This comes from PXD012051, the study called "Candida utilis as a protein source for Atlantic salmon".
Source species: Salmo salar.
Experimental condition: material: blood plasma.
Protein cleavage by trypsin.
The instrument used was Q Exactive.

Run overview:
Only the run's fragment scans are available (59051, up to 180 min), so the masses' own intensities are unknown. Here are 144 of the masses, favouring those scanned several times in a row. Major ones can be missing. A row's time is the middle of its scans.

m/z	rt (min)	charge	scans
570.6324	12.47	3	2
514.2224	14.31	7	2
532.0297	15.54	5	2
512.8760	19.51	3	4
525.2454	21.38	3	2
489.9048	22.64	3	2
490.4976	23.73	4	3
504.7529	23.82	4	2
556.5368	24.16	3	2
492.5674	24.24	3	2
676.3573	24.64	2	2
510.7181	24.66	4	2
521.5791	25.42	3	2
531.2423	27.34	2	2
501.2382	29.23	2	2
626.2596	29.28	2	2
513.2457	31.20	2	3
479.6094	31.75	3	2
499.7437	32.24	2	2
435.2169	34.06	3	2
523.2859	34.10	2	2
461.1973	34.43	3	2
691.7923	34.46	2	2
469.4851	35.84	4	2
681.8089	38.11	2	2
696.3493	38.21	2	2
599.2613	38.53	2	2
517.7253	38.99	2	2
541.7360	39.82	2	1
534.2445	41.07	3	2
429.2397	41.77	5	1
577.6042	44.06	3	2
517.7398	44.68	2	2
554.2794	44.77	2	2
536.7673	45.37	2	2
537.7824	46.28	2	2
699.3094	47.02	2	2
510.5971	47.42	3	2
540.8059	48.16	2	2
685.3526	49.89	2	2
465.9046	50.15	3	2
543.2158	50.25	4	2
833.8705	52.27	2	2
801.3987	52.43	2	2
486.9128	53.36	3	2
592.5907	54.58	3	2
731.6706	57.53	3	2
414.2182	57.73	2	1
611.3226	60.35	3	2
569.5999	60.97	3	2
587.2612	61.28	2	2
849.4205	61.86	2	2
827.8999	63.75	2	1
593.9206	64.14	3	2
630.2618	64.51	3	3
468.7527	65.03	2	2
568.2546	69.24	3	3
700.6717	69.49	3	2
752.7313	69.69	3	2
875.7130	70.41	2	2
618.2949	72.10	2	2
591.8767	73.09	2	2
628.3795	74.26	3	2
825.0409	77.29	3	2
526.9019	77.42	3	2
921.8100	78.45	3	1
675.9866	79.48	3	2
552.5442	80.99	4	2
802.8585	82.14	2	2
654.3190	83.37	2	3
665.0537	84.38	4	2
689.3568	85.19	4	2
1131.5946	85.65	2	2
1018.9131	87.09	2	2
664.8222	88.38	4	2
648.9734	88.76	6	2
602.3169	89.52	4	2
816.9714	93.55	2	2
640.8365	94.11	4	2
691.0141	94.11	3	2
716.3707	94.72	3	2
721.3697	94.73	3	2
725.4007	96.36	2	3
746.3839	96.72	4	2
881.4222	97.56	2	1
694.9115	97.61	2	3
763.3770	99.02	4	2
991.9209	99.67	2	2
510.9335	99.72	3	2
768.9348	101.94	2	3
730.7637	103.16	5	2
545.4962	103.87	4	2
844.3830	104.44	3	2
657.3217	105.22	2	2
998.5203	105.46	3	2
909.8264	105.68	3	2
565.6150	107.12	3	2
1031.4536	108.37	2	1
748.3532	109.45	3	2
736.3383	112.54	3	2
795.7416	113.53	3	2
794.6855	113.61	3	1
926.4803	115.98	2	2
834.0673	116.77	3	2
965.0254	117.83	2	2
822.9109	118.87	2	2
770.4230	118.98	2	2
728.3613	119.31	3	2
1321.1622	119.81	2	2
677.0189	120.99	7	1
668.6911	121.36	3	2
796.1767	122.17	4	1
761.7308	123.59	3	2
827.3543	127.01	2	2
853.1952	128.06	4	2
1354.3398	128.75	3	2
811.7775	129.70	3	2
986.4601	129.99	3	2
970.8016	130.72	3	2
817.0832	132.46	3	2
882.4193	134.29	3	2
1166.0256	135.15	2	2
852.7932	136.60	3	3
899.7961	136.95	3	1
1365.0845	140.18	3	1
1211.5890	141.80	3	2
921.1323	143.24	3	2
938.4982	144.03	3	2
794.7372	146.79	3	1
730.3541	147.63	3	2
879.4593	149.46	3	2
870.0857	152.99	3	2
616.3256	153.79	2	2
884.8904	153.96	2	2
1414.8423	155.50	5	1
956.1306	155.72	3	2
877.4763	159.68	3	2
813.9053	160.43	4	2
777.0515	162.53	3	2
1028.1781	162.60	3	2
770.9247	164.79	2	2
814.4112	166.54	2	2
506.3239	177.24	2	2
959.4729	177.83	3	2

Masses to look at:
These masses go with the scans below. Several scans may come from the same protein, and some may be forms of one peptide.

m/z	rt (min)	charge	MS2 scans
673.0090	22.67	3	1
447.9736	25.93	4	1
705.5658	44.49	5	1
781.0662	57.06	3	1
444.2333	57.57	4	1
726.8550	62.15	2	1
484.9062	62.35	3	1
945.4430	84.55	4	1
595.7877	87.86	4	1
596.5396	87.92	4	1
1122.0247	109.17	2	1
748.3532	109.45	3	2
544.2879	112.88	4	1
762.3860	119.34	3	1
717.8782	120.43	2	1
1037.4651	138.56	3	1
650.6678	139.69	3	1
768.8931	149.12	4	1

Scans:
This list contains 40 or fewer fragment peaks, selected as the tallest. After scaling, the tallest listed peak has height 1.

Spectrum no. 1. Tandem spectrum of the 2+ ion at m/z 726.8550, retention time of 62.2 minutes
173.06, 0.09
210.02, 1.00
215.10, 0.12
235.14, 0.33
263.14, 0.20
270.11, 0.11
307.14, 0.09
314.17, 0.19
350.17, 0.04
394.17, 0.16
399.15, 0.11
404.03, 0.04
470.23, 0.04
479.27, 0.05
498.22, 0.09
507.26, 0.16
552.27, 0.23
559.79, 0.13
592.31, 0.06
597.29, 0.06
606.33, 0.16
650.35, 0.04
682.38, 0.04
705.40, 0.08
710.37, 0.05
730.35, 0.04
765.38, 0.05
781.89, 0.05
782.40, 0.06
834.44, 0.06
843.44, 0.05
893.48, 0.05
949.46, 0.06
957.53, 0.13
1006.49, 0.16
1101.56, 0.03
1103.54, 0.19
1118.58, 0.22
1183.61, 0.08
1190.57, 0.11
Best match: VYSPGDEVVLSC(cam)K
How sure: very strong
Source protein: Beta-2-glycoprotein 1 (APOH, C0H7U1)
Ion assignments: {"173.06": "int(GD)", "235.14": "a2", "263.14": "b2", "270.11": "int(PGD)", "307.14": "y2", "350.17": "b3", "394.17": "y3", "399.15": "int(PGDE)", "498.22": "int(PGDEV)", "507.26": "y4", "552.27": "y10^2", "597.29": "int(PGDEVV)", "606.33": "y5", "705.40": "y6", "834.44": "y7", "949.46": "y8", "1006.49": "y9", "1103.54": "y10", "1190.57": "y11"}

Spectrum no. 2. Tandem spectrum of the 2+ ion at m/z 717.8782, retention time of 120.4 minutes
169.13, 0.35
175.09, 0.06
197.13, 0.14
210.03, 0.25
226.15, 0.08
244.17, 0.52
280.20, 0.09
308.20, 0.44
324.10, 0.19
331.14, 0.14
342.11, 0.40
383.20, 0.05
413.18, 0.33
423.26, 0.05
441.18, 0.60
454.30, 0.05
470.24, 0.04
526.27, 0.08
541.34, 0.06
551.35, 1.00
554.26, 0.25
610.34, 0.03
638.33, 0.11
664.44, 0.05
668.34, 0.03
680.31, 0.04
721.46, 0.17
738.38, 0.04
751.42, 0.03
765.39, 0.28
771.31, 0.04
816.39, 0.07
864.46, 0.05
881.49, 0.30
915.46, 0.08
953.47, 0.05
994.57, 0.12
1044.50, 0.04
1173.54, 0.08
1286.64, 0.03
Best match: C(pyrocam)TPVIC(cam)GLPPIPK
How sure: moderate
Source protein: Beta-2-glycoprotein 1 (APOH, C0H7U1), if the peptide is right
Ion assignments: {"169.13": "int(PV-28)", "197.13": "int(PV)", "226.15": "y2-18", "244.17": "y2", "308.20": "int(LPP)", "324.10": "b3-18", "331.14": "int(IC(cam)G)", "342.11": "b3", "413.18": "a4", "441.18": "b4", "454.30": "y4", "470.24": "int(PVIC(cam))", "526.27": "a5", "551.35": "y5", "554.26": "b5", "664.44": "y6", "721.46": "y7", "771.31": "b7", "864.46": "y8-17", "881.49": "y8", "994.57": "y9"}

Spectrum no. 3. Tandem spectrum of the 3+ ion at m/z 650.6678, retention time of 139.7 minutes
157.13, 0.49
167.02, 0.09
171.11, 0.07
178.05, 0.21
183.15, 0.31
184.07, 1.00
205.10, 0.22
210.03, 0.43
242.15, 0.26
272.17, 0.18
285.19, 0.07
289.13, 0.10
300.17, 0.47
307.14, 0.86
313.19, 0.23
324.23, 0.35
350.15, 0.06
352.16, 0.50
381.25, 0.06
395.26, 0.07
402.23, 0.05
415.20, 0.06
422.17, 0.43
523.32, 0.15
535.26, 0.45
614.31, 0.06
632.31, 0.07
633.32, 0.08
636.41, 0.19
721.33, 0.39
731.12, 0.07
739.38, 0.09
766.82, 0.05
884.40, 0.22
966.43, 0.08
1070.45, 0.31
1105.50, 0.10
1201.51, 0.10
Best match: AIGALPLLMGEYWIDC(cam)K
How sure: very strong
Source protein: Cathepsin D (LOC106600890, A0A1S3R6X4)
Ion assignments: {"157.13": "a2", "171.11": "int(IG)", "242.15": "b3", "272.17": "int(WI-28)", "285.19": "a4", "289.13": "y2-18", "300.17": "int(WI)", "307.14": "y2", "313.19": "b4", "324.23": "int(LPL)", "352.16": "y5-18^2", "395.26": "int(ALPL)", "415.20": "int(WID)", "422.17": "y3", "523.32": "b6", "535.26": "y4", "636.41": "b7", "721.33": "y5", "884.40": "y6", "1070.45": "y8", "1201.51": "y9"}

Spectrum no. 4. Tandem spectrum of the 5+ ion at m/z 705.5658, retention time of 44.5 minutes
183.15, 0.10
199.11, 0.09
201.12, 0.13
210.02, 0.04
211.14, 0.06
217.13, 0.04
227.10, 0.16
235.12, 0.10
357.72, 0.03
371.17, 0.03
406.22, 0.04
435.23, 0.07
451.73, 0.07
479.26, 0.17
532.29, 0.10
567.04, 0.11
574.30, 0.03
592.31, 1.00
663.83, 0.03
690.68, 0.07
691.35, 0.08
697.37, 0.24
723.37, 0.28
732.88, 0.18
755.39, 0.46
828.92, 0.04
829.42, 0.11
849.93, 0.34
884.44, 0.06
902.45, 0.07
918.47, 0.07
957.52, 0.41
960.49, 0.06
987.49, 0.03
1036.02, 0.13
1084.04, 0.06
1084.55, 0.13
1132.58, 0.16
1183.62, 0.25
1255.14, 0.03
Best match: IPPSIHPLC(cam)PFPPPHHPHPYPRPHGHGPPPR as its M+1 isotope
How sure: strong
Source protein: Alpha-2-HS-glycoprotein 1 (ahsg1, A0A1S3KKE9)
Ion assignments: {"183.15": "a2", "211.14": "b2", "371.17": "int(PLC(cam))", "435.23": "int(PSIH)", "532.29": "int(PPSIH)", "690.68": "y18^3", "732.88": "y13^2", "755.39": "y20^3", "849.93": "y15^2", "918.47": "y16^2", "1084.04": "y19^2", "1084.55": "b29^3", "1132.58": "y20^2"}

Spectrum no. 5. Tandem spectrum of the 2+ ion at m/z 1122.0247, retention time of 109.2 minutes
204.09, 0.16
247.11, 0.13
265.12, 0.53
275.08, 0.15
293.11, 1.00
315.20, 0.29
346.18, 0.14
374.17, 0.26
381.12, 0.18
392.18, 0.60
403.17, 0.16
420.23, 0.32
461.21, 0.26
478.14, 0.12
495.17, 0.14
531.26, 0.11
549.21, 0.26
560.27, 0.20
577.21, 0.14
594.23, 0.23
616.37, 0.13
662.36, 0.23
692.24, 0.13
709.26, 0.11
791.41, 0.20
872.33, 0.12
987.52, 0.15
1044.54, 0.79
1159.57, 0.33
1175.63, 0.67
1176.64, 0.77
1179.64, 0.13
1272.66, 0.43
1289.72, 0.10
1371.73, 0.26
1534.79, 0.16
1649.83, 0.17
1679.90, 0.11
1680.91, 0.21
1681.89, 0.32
Best match: YGC(cam)NVDYVLDGPVEIEC(cam)LK
How sure: very strong
Source protein: Beta-2-glycoprotein 1 (APOH, C0H7U1)
Ion assignments: {"381.12": "b3", "403.17": "int(IEC(cam))", "420.23": "y3", "478.14": "b4-17", "495.17": "b4", "531.26": "y4-18", "577.21": "b5-17", "594.23": "b5", "662.36": "y5", "692.24": "b6-17", "709.26": "b6", "791.41": "y6", "872.33": "b7", "987.52": "y8", "1044.54": "y9", "1159.57": "y10", "1272.66": "y11", "1371.73": "y12", "1534.79": "y13", "1649.83": "y14"}

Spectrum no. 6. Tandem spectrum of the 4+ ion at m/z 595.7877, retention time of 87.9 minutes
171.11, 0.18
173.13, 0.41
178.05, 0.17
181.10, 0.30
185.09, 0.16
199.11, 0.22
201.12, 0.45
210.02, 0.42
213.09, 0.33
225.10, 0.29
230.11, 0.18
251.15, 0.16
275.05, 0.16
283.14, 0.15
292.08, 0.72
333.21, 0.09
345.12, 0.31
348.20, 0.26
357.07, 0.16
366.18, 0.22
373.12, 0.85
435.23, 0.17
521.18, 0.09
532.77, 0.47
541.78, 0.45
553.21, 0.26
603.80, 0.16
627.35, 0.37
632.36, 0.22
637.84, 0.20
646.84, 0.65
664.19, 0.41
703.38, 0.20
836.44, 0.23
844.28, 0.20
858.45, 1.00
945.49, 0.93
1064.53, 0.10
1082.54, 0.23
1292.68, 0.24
Best match: MC(cam)PDC(cam)PTLLPLHSPEGLESVK
How sure: strong
Source protein: Alpha-2-HS-glycoprotein 1 (ahsg1, A0A1S3KKE9)
Ion assignments: {"171.11": "int(GL)", "181.10": "int(PT-18)", "185.09": "int(SP)", "199.11": "int(PT)", "213.09": "int(PD)", "225.10": "int(HS)", "251.15": "int(LH)", "292.08": "b2", "333.21": "y3", "348.20": "int(PLH)", "373.12": "int(C(cam)PD)", "435.23": "int(PLHS)", "532.77": "y10-18^2", "541.78": "y10^2", "632.36": "y6", "637.84": "y12-18^2", "646.84": "y12^2", "664.19": "b5", "703.38": "y13^2", "844.28": "b7-18", "858.45": "y8", "945.49": "y9", "1064.53": "y10-18", "1082.54": "y10", "1292.68": "y12"}

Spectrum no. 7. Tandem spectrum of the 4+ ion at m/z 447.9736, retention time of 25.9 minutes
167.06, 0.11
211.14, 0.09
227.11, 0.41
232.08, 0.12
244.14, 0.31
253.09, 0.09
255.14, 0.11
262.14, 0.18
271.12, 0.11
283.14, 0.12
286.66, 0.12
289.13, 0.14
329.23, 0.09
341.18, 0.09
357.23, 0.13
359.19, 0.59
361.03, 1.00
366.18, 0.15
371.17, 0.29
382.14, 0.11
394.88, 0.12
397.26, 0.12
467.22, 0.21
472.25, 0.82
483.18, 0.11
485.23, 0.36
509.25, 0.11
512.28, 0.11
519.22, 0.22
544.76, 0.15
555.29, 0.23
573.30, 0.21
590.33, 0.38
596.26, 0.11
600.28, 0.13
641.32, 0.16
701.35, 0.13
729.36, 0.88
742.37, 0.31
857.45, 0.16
Best match: SRIDTQAC(cam)KPLC(cam)PDK
How sure: very strong
Source protein: Alpha-2-HS-glycoprotein 1 (ahsg1, A0A1S3KKE9)
Ion assignments: {"211.14": "int(PL)", "227.11": "b2-17", "232.08": "int(AC(cam))", "244.14": "b2", "262.14": "y2", "289.13": "int(C(cam)K)", "329.23": "a3", "341.18": "y3-18", "357.23": "b3", "359.19": "y3", "371.17": "int(PLC(cam))", "472.25": "b4", "509.25": "y8^2", "519.22": "y4", "544.76": "y9^2", "555.29": "b5-18", "573.30": "b5", "600.28": "y10-17^2", "701.35": "b6", "729.36": "y6", "857.45": "y7"}

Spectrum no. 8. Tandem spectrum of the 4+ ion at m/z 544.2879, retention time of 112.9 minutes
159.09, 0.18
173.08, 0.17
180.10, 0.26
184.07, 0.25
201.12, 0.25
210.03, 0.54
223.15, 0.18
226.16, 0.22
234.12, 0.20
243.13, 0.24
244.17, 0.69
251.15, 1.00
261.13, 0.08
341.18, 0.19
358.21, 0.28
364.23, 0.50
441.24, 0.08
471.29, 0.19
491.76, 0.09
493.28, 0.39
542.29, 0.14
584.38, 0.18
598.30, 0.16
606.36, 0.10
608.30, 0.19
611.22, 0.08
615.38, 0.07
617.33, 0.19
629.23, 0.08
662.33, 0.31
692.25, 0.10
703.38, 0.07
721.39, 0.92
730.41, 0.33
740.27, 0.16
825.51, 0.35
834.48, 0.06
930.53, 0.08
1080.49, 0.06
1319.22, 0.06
Best match: LHLELDLQETTC(cam)HIINPK
How sure: very strong
Source protein: Alpha-2-HS-glycoprotein 1 (ahsg1, A0A1S3KKE9)
Ion assignments: {"223.15": "a2", "226.16": "y2-18", "243.13": "int(LE)", "244.17": "y2", "251.15": "b2", "341.18": "y3-17", "358.21": "y3", "364.23": "b3", "441.24": "y7^2", "471.29": "y4", "491.76": "y8^2", "493.28": "b4", "542.29": "y9^2", "584.38": "y5", "598.30": "y10-17^2", "606.36": "b5", "662.33": "y11-17^2", "703.38": "b6-18", "721.39": "b6", "834.48": "b7"}

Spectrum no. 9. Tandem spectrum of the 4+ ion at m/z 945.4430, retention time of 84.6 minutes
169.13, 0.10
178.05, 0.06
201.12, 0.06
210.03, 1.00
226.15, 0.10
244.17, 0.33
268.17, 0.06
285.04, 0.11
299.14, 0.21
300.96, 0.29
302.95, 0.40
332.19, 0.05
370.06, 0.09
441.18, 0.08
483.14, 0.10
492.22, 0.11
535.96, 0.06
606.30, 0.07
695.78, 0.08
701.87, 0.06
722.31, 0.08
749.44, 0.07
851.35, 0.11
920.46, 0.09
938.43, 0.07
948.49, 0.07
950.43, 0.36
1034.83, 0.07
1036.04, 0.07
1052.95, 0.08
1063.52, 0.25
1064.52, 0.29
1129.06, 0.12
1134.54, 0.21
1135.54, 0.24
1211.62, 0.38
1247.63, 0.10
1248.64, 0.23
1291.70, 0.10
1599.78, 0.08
Best match: LMEVGRITSGYMMMTGMYYNAELAIVETEC(cam)NAK as its M+2 isotope
How sure: strong
Competing matches: LMEVGRITSGYMMMTGMYYN(deam)AELAIVETEC(cam)NAK as its M+1 isotope, very weak
The 1 Da shift has two readings: isotope or deamidation.
Source protein: Alpha-2-HS-glycoprotein 1 (ahsg1, A0A1S3KKE9)
Ion assignments for the leading candidate: {"201.12": "y2-17", "332.19": "y3", "441.18": "int(YYN)", "492.22": "y4", "722.31": "y6", "851.35": "y7", "950.43": "y8", "1063.52": "y9", "1064.52": "y9 isotope", "1134.54": "y10", "1135.54": "y10 isotope", "1247.63": "y11", "1248.64": "y11 isotope"}

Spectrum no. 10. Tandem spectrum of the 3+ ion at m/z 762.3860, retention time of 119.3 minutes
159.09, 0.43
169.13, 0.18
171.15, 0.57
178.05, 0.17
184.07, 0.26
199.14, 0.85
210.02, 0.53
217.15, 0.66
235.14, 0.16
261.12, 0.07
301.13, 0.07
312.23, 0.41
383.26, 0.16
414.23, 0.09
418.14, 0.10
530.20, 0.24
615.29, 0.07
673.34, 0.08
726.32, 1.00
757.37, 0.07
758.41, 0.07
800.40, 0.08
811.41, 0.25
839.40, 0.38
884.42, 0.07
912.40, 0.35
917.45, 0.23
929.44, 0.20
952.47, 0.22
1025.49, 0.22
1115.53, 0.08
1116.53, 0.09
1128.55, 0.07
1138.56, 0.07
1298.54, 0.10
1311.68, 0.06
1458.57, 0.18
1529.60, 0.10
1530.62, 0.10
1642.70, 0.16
Best match: VVIAC(cam)EQEWPVHYGGDIIVV as its M+2 isotope
How sure: strong
Source protein: Ribonuclease-like 3 (LOC106604501, A0A1S3RS25)
Ion assignments: {"159.09": "Imm-W", "171.15": "a2", "199.14": "b2", "217.15": "y2", "301.13": "int(HY)", "312.23": "b3", "383.26": "b4", "418.14": "int(C(cam)EQ)", "800.40": "b7", "929.44": "b8", "1025.49": "b18-17^2", "1115.53": "b9", "1116.53": "b9 isotope"}

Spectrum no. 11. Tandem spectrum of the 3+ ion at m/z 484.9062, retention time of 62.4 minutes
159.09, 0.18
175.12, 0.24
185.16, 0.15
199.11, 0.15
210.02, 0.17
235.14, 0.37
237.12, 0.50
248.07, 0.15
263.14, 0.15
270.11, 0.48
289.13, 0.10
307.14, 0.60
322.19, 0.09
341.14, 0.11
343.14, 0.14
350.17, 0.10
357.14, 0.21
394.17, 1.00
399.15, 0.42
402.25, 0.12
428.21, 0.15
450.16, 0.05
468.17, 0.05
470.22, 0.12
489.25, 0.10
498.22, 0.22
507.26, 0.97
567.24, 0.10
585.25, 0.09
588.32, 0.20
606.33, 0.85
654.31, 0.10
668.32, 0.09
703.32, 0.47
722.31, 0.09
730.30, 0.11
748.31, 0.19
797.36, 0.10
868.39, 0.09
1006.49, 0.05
Same neutral mass as scan 1, in a different charge state and at about the same time. Recurring here: scan 1's b2, b3, y2, y3, y4, y5 and y9.
Best match: VYSPGDEVVLSC(cam)K
How sure: very strong
Source protein: Beta-2-glycoprotein 1 (APOH, C0H7U1)
Ion assignments: {"235.14": "a2", "248.07": "int(SC(cam))", "263.14": "b2", "270.11": "int(PGD)", "289.13": "y2-18", "307.14": "y2", "350.17": "b3", "357.14": "int(SPGD)", "394.17": "y3", "399.15": "int(PGDE)", "489.25": "y4-18", "498.22": "int(PGDEV)", "507.26": "y4", "588.32": "y5-18", "606.33": "y5", "668.32": "y12-18^2", "730.30": "b7-18", "748.31": "b7", "1006.49": "y9"}

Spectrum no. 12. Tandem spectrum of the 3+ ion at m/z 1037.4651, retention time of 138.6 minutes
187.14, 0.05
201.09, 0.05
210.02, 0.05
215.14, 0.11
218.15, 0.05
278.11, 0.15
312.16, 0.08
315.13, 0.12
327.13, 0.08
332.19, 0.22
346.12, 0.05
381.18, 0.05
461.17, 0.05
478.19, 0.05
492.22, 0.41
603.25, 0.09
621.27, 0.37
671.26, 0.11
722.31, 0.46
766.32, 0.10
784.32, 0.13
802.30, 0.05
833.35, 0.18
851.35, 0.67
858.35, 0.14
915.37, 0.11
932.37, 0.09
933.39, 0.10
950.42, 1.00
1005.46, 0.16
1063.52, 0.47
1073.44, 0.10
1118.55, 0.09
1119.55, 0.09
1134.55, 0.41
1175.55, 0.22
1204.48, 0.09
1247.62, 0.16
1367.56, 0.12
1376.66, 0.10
Best match: ITSGYMMMTGM(ox)YYNAELAIVETEC(cam)NAK as its M+3 isotope
How sure: moderate
Competing matches: ITSGYMMM(ox)TGMYYNAELAIVETEC(cam)NAK as its M+3 isotope, very weak; ITSGYM(ox)MMTGMYYNAELAIVETEC(cam)NAK as its M+3 isotope, very weak; ITSGYMM(ox)MTGMYYNAELAIVETEC(cam)NAK as its M+3 isotope, very weak
Positional isomers that this scan does not fully resolve.
Source protein: Alpha-2-HS-glycoprotein 1 (ahsg1, A0A1S3KKE9)
Ion assignments for the leading candidate: {"187.14": "a2", "201.09": "int(AE)", "215.14": "b2", "218.15": "y2", "278.11": "int(YN)", "315.13": "int(NAE)", "327.13": "int(YY)", "332.19": "y3", "346.12": "int(C(cam)NA)", "478.19": "int(YNAE)", "492.22": "y4", "603.25": "y5-18", "621.27": "y5", "722.31": "y6", "766.32": "b7-18", "833.35": "y7-18", "851.35": "y7", "915.37": "b8", "933.39": "y8-17", "950.42": "y8", "1063.52": "y9", "1073.44": "b10", "1134.55": "y10", "1247.62": "y11", "1376.66": "y12"}

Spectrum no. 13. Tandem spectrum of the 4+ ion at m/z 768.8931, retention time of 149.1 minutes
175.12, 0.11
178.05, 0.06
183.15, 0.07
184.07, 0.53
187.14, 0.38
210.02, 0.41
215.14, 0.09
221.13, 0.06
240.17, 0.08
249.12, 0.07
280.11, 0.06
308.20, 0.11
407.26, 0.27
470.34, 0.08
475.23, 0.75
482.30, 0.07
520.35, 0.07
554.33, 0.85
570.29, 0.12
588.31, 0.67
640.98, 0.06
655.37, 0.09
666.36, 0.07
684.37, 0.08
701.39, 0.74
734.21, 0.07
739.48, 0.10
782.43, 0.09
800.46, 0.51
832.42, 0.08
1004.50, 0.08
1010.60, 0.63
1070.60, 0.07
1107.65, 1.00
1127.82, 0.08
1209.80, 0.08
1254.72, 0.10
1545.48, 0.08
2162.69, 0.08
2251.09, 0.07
Best match: TLTGNTIVFGFGGTYEC(cam)FPPLVLIGNER
How sure: strong
Source protein: Beta-2-glycoprotein 1 (APOH, C0H7U1)
Ion assignments: {"175.12": "y1", "187.14": "a2", "215.14": "b2", "308.20": "int(PPL)", "407.26": "int(PPLV)", "475.23": "y4", "520.35": "int(PPLVL)", "554.33": "y10^2", "570.29": "b6-18", "588.31": "b6", "684.37": "y6-17", "701.39": "b7", "782.43": "b8-18", "800.46": "b8", "1010.60": "y9", "1107.65": "y10", "1254.72": "y11"}

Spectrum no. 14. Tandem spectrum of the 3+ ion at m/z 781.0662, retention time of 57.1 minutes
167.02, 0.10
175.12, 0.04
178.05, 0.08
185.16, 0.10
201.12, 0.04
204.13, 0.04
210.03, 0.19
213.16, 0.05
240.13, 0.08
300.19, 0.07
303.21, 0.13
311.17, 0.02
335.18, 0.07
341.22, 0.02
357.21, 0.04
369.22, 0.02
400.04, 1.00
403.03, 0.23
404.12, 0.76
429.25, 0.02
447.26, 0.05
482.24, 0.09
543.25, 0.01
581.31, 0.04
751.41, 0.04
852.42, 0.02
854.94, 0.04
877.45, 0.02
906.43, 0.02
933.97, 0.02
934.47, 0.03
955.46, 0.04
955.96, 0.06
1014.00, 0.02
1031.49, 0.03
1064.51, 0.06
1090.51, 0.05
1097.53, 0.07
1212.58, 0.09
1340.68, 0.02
Best match: LVTC(cam)SAPTGIKN(deam)GYMTINDKR as its M+1 isotope
How sure: moderate
Source protein: Beta-2-glycoprotein 1 (APOH, C0H7U1), if the peptide is right
Ion assignments: {"175.12": "y1", "185.16": "a2", "213.16": "b2", "303.21": "y2", "854.94": "y15^2", "877.45": "y7", "933.97": "y17^2", "934.47": "y17^2 isotope", "1014.00": "y18^2", "1064.51": "y19^2", "1097.53": "y9", "1212.58": "y10", "1340.68": "y11"}

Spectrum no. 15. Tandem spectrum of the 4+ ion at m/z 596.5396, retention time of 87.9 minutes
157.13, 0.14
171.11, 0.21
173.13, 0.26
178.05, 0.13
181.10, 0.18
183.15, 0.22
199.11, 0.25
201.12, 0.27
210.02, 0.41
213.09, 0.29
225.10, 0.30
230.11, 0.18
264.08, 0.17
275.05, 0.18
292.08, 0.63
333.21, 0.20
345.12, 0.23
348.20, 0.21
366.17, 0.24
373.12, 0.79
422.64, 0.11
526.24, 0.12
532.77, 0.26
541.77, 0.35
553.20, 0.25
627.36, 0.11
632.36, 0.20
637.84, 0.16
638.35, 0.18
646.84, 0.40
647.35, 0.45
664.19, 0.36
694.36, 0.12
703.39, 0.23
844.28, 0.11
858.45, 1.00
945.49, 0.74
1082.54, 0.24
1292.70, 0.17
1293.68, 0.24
Best match: MC(cam)PDC(cam)PTLLPLHSPEGLESVK as its M+3 isotope
How sure: strong
Source protein: Alpha-2-HS-glycoprotein 1 (ahsg1, A0A1S3KKE9)
Ion assignments: {"171.11": "int(GL)", "181.10": "int(PT-18)", "199.11": "int(PT)", "213.09": "int(PD)", "225.10": "int(HS)", "264.08": "a2", "292.08": "b2", "333.21": "y3", "348.20": "int(PLH)", "373.12": "int(C(cam)PD)", "532.77": "y10-18^2", "541.77": "y10^2", "632.36": "y6", "637.84": "y12-18^2", "646.84": "y12^2", "647.35": "y12^2 isotope", "664.19": "b5", "703.39": "y13^2", "844.28": "b7-18", "858.45": "y8", "945.49": "y9", "1082.54": "y10"}

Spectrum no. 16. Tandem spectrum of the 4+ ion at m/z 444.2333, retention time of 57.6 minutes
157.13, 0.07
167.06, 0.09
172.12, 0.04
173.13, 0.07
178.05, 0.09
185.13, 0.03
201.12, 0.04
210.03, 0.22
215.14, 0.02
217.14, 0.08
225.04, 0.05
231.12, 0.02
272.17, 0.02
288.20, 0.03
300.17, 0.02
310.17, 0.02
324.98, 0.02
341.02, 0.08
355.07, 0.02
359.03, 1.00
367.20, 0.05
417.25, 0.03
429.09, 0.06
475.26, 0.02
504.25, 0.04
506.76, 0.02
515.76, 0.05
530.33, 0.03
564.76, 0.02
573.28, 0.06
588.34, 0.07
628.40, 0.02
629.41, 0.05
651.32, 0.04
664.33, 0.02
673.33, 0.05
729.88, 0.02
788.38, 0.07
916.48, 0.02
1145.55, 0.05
Best match: LAMLSIN(deam)NKHFHGYK
How sure: strong
Competing matches: LAMLSINN(deam)KHFHGYK, very weak
Positional isomers that this scan does not fully resolve.
Source protein: Alpha-2-HS-glycoprotein 1 (ahsg1, A0A1S3KKE9)
Ion assignments for the leading candidate: {"157.13": "a2", "185.13": "b2", "310.17": "y2", "367.20": "y3", "504.25": "y4", "515.76": "y8^2", "564.76": "y9-17^2", "573.28": "y9^2", "651.32": "y5", "664.33": "y11-18^2", "673.33": "y11^2", "729.88": "y12^2", "788.38": "y6", "916.48": "y7", "1145.55": "y9"}

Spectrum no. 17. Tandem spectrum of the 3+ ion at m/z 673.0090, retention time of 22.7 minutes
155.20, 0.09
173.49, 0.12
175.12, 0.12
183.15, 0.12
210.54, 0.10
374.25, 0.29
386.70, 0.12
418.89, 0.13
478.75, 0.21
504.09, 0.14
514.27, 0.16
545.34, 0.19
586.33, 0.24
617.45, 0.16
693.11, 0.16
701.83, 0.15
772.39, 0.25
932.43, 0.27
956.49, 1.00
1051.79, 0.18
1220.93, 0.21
Best match: SRIDTQAC(cam)KPLC(cam)PDKAR as its M+1 isotope
How sure: strong
Source protein: Alpha-2-HS-glycoprotein 1 (ahsg1, A0A1S3KKE9)
Ion assignments: {"175.12": "y1", "374.25": "y3", "386.70": "b7^2", "478.75": "y8^2", "586.33": "y5", "772.39": "b7", "932.43": "b8", "956.49": "y8"}

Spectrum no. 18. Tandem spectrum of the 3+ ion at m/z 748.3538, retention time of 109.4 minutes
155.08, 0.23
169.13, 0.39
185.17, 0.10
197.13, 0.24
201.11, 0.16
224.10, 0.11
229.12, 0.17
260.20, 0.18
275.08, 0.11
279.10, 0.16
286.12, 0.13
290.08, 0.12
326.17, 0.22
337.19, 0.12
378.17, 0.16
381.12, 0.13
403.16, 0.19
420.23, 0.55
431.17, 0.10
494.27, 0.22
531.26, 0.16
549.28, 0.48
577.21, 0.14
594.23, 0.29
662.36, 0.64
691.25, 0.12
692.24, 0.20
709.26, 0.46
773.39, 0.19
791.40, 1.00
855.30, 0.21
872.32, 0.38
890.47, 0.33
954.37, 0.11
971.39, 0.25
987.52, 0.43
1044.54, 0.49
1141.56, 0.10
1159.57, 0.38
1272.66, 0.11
Same neutral mass as scan 5, at another charge and at about the same time. Recurring here: that scan's b7, y3, y5, y6, y8, y9, y10 and y11.
Best match: YGC(cam)NVDYVLDGPVEIEC(cam)LK
How sure: very strong
Source protein: Beta-2-glycoprotein 1 (APOH, C0H7U1)
Ion assignments: {"155.08": "int(GP)", "169.13": "int(PV-28)", "197.13": "int(PV)", "229.12": "int(LD)", "260.20": "y2", "275.08": "int(C(cam)N)", "279.10": "int(DY)", "290.08": "int(EC(cam))", "326.17": "int(PVE)", "378.17": "int(VDY)", "381.12": "b3", "403.16": "int(IEC(cam))", "420.23": "y3", "431.17": "int(GC(cam)NV)", "494.27": "y8^2", "531.26": "y4-18", "577.21": "b5-17", "594.23": "b5", "662.36": "y5", "691.25": "b6-18", "692.24": "b6-17", "709.26": "b6", "773.39": "y6-18", "791.40": "y6", "855.30": "b7-17", "872.32": "b7", "890.47": "y7", "954.37": "b8-17", "971.39": "b8", "987.52": "y8", "1044.54": "y9", "1141.56": "y10-18", "1159.57": "y10", "1272.66": "y11"}

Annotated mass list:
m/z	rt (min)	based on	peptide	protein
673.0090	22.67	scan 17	SRIDTQAC(cam)KPLC(cam)PDKAR as its M+1 isotope	ahsg1
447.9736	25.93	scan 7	SRIDTQAC(cam)KPLC(cam)PDK	ahsg1
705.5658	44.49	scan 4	IPPSIHPLC(cam)PFPPPHHPHPYPRPHGHGPPPR as its M+1 isotope	ahsg1
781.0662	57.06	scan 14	LVTC(cam)SAPTGIKN(deam)GYMTINDKR as its M+1 isotope (uncertain)	APOH, if the peptide is right
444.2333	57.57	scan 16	LAMLSIN(deam)NKHFHGYK (site uncertain)	ahsg1
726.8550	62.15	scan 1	VYSPGDEVVLSC(cam)K	APOH
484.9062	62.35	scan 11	VYSPGDEVVLSC(cam)K	APOH
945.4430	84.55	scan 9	LMEVGRITSGYMMMTGMYYNAELAIVETEC(cam)NAK as its M+2 isotope	ahsg1
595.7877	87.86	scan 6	MC(cam)PDC(cam)PTLLPLHSPEGLESVK	ahsg1
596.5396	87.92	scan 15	MC(cam)PDC(cam)PTLLPLHSPEGLESVK as its M+3 isotope	ahsg1
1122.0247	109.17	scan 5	YGC(cam)NVDYVLDGPVEIEC(cam)LK	APOH
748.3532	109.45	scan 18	YGC(cam)NVDYVLDGPVEIEC(cam)LK	APOH
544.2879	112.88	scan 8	LHLELDLQETTC(cam)HIINPK	ahsg1
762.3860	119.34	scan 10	VVIAC(cam)EQEWPVHYGGDIIVV as its M+2 isotope	Ribonuclease-like 3 (A0A1S3RS25)
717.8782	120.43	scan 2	C(pyrocam)TPVIC(cam)GLPPIPK (uncertain)	APOH, if the peptide is right
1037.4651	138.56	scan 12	ITSGYMMMTGM(ox)YYNAELAIVETEC(cam)NAK as its M+3 isotope (site uncertain)	ahsg1
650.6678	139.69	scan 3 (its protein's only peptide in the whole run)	AIGALPLLMGEYWIDC(cam)K	Cathepsin D (A0A1S3R6X4) (rests on one peptide)
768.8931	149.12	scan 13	TLTGNTIVFGFGGTYEC(cam)FPPLVLIGNER	APOH

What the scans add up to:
- Scans 1, 5, 11, 13 and 18: 3 peptides of Beta-2-glycoprotein 1 (APOH, C0H7U1). These scans cover residues 42-54, 160-187 and 234-252 of its 350 residues. Scans 2 and 14 may belong here too.
- Scans 4, 6, 7, 8, 9, 12, 15, 16 and 17: 8 peptides of Alpha-2-HS-glycoprotein 1 (ahsg1, A0A1S3KKE9). These scans cover residues 47-61, 81-98, 148-168, 186-235 and 346-376 of its 397 residues.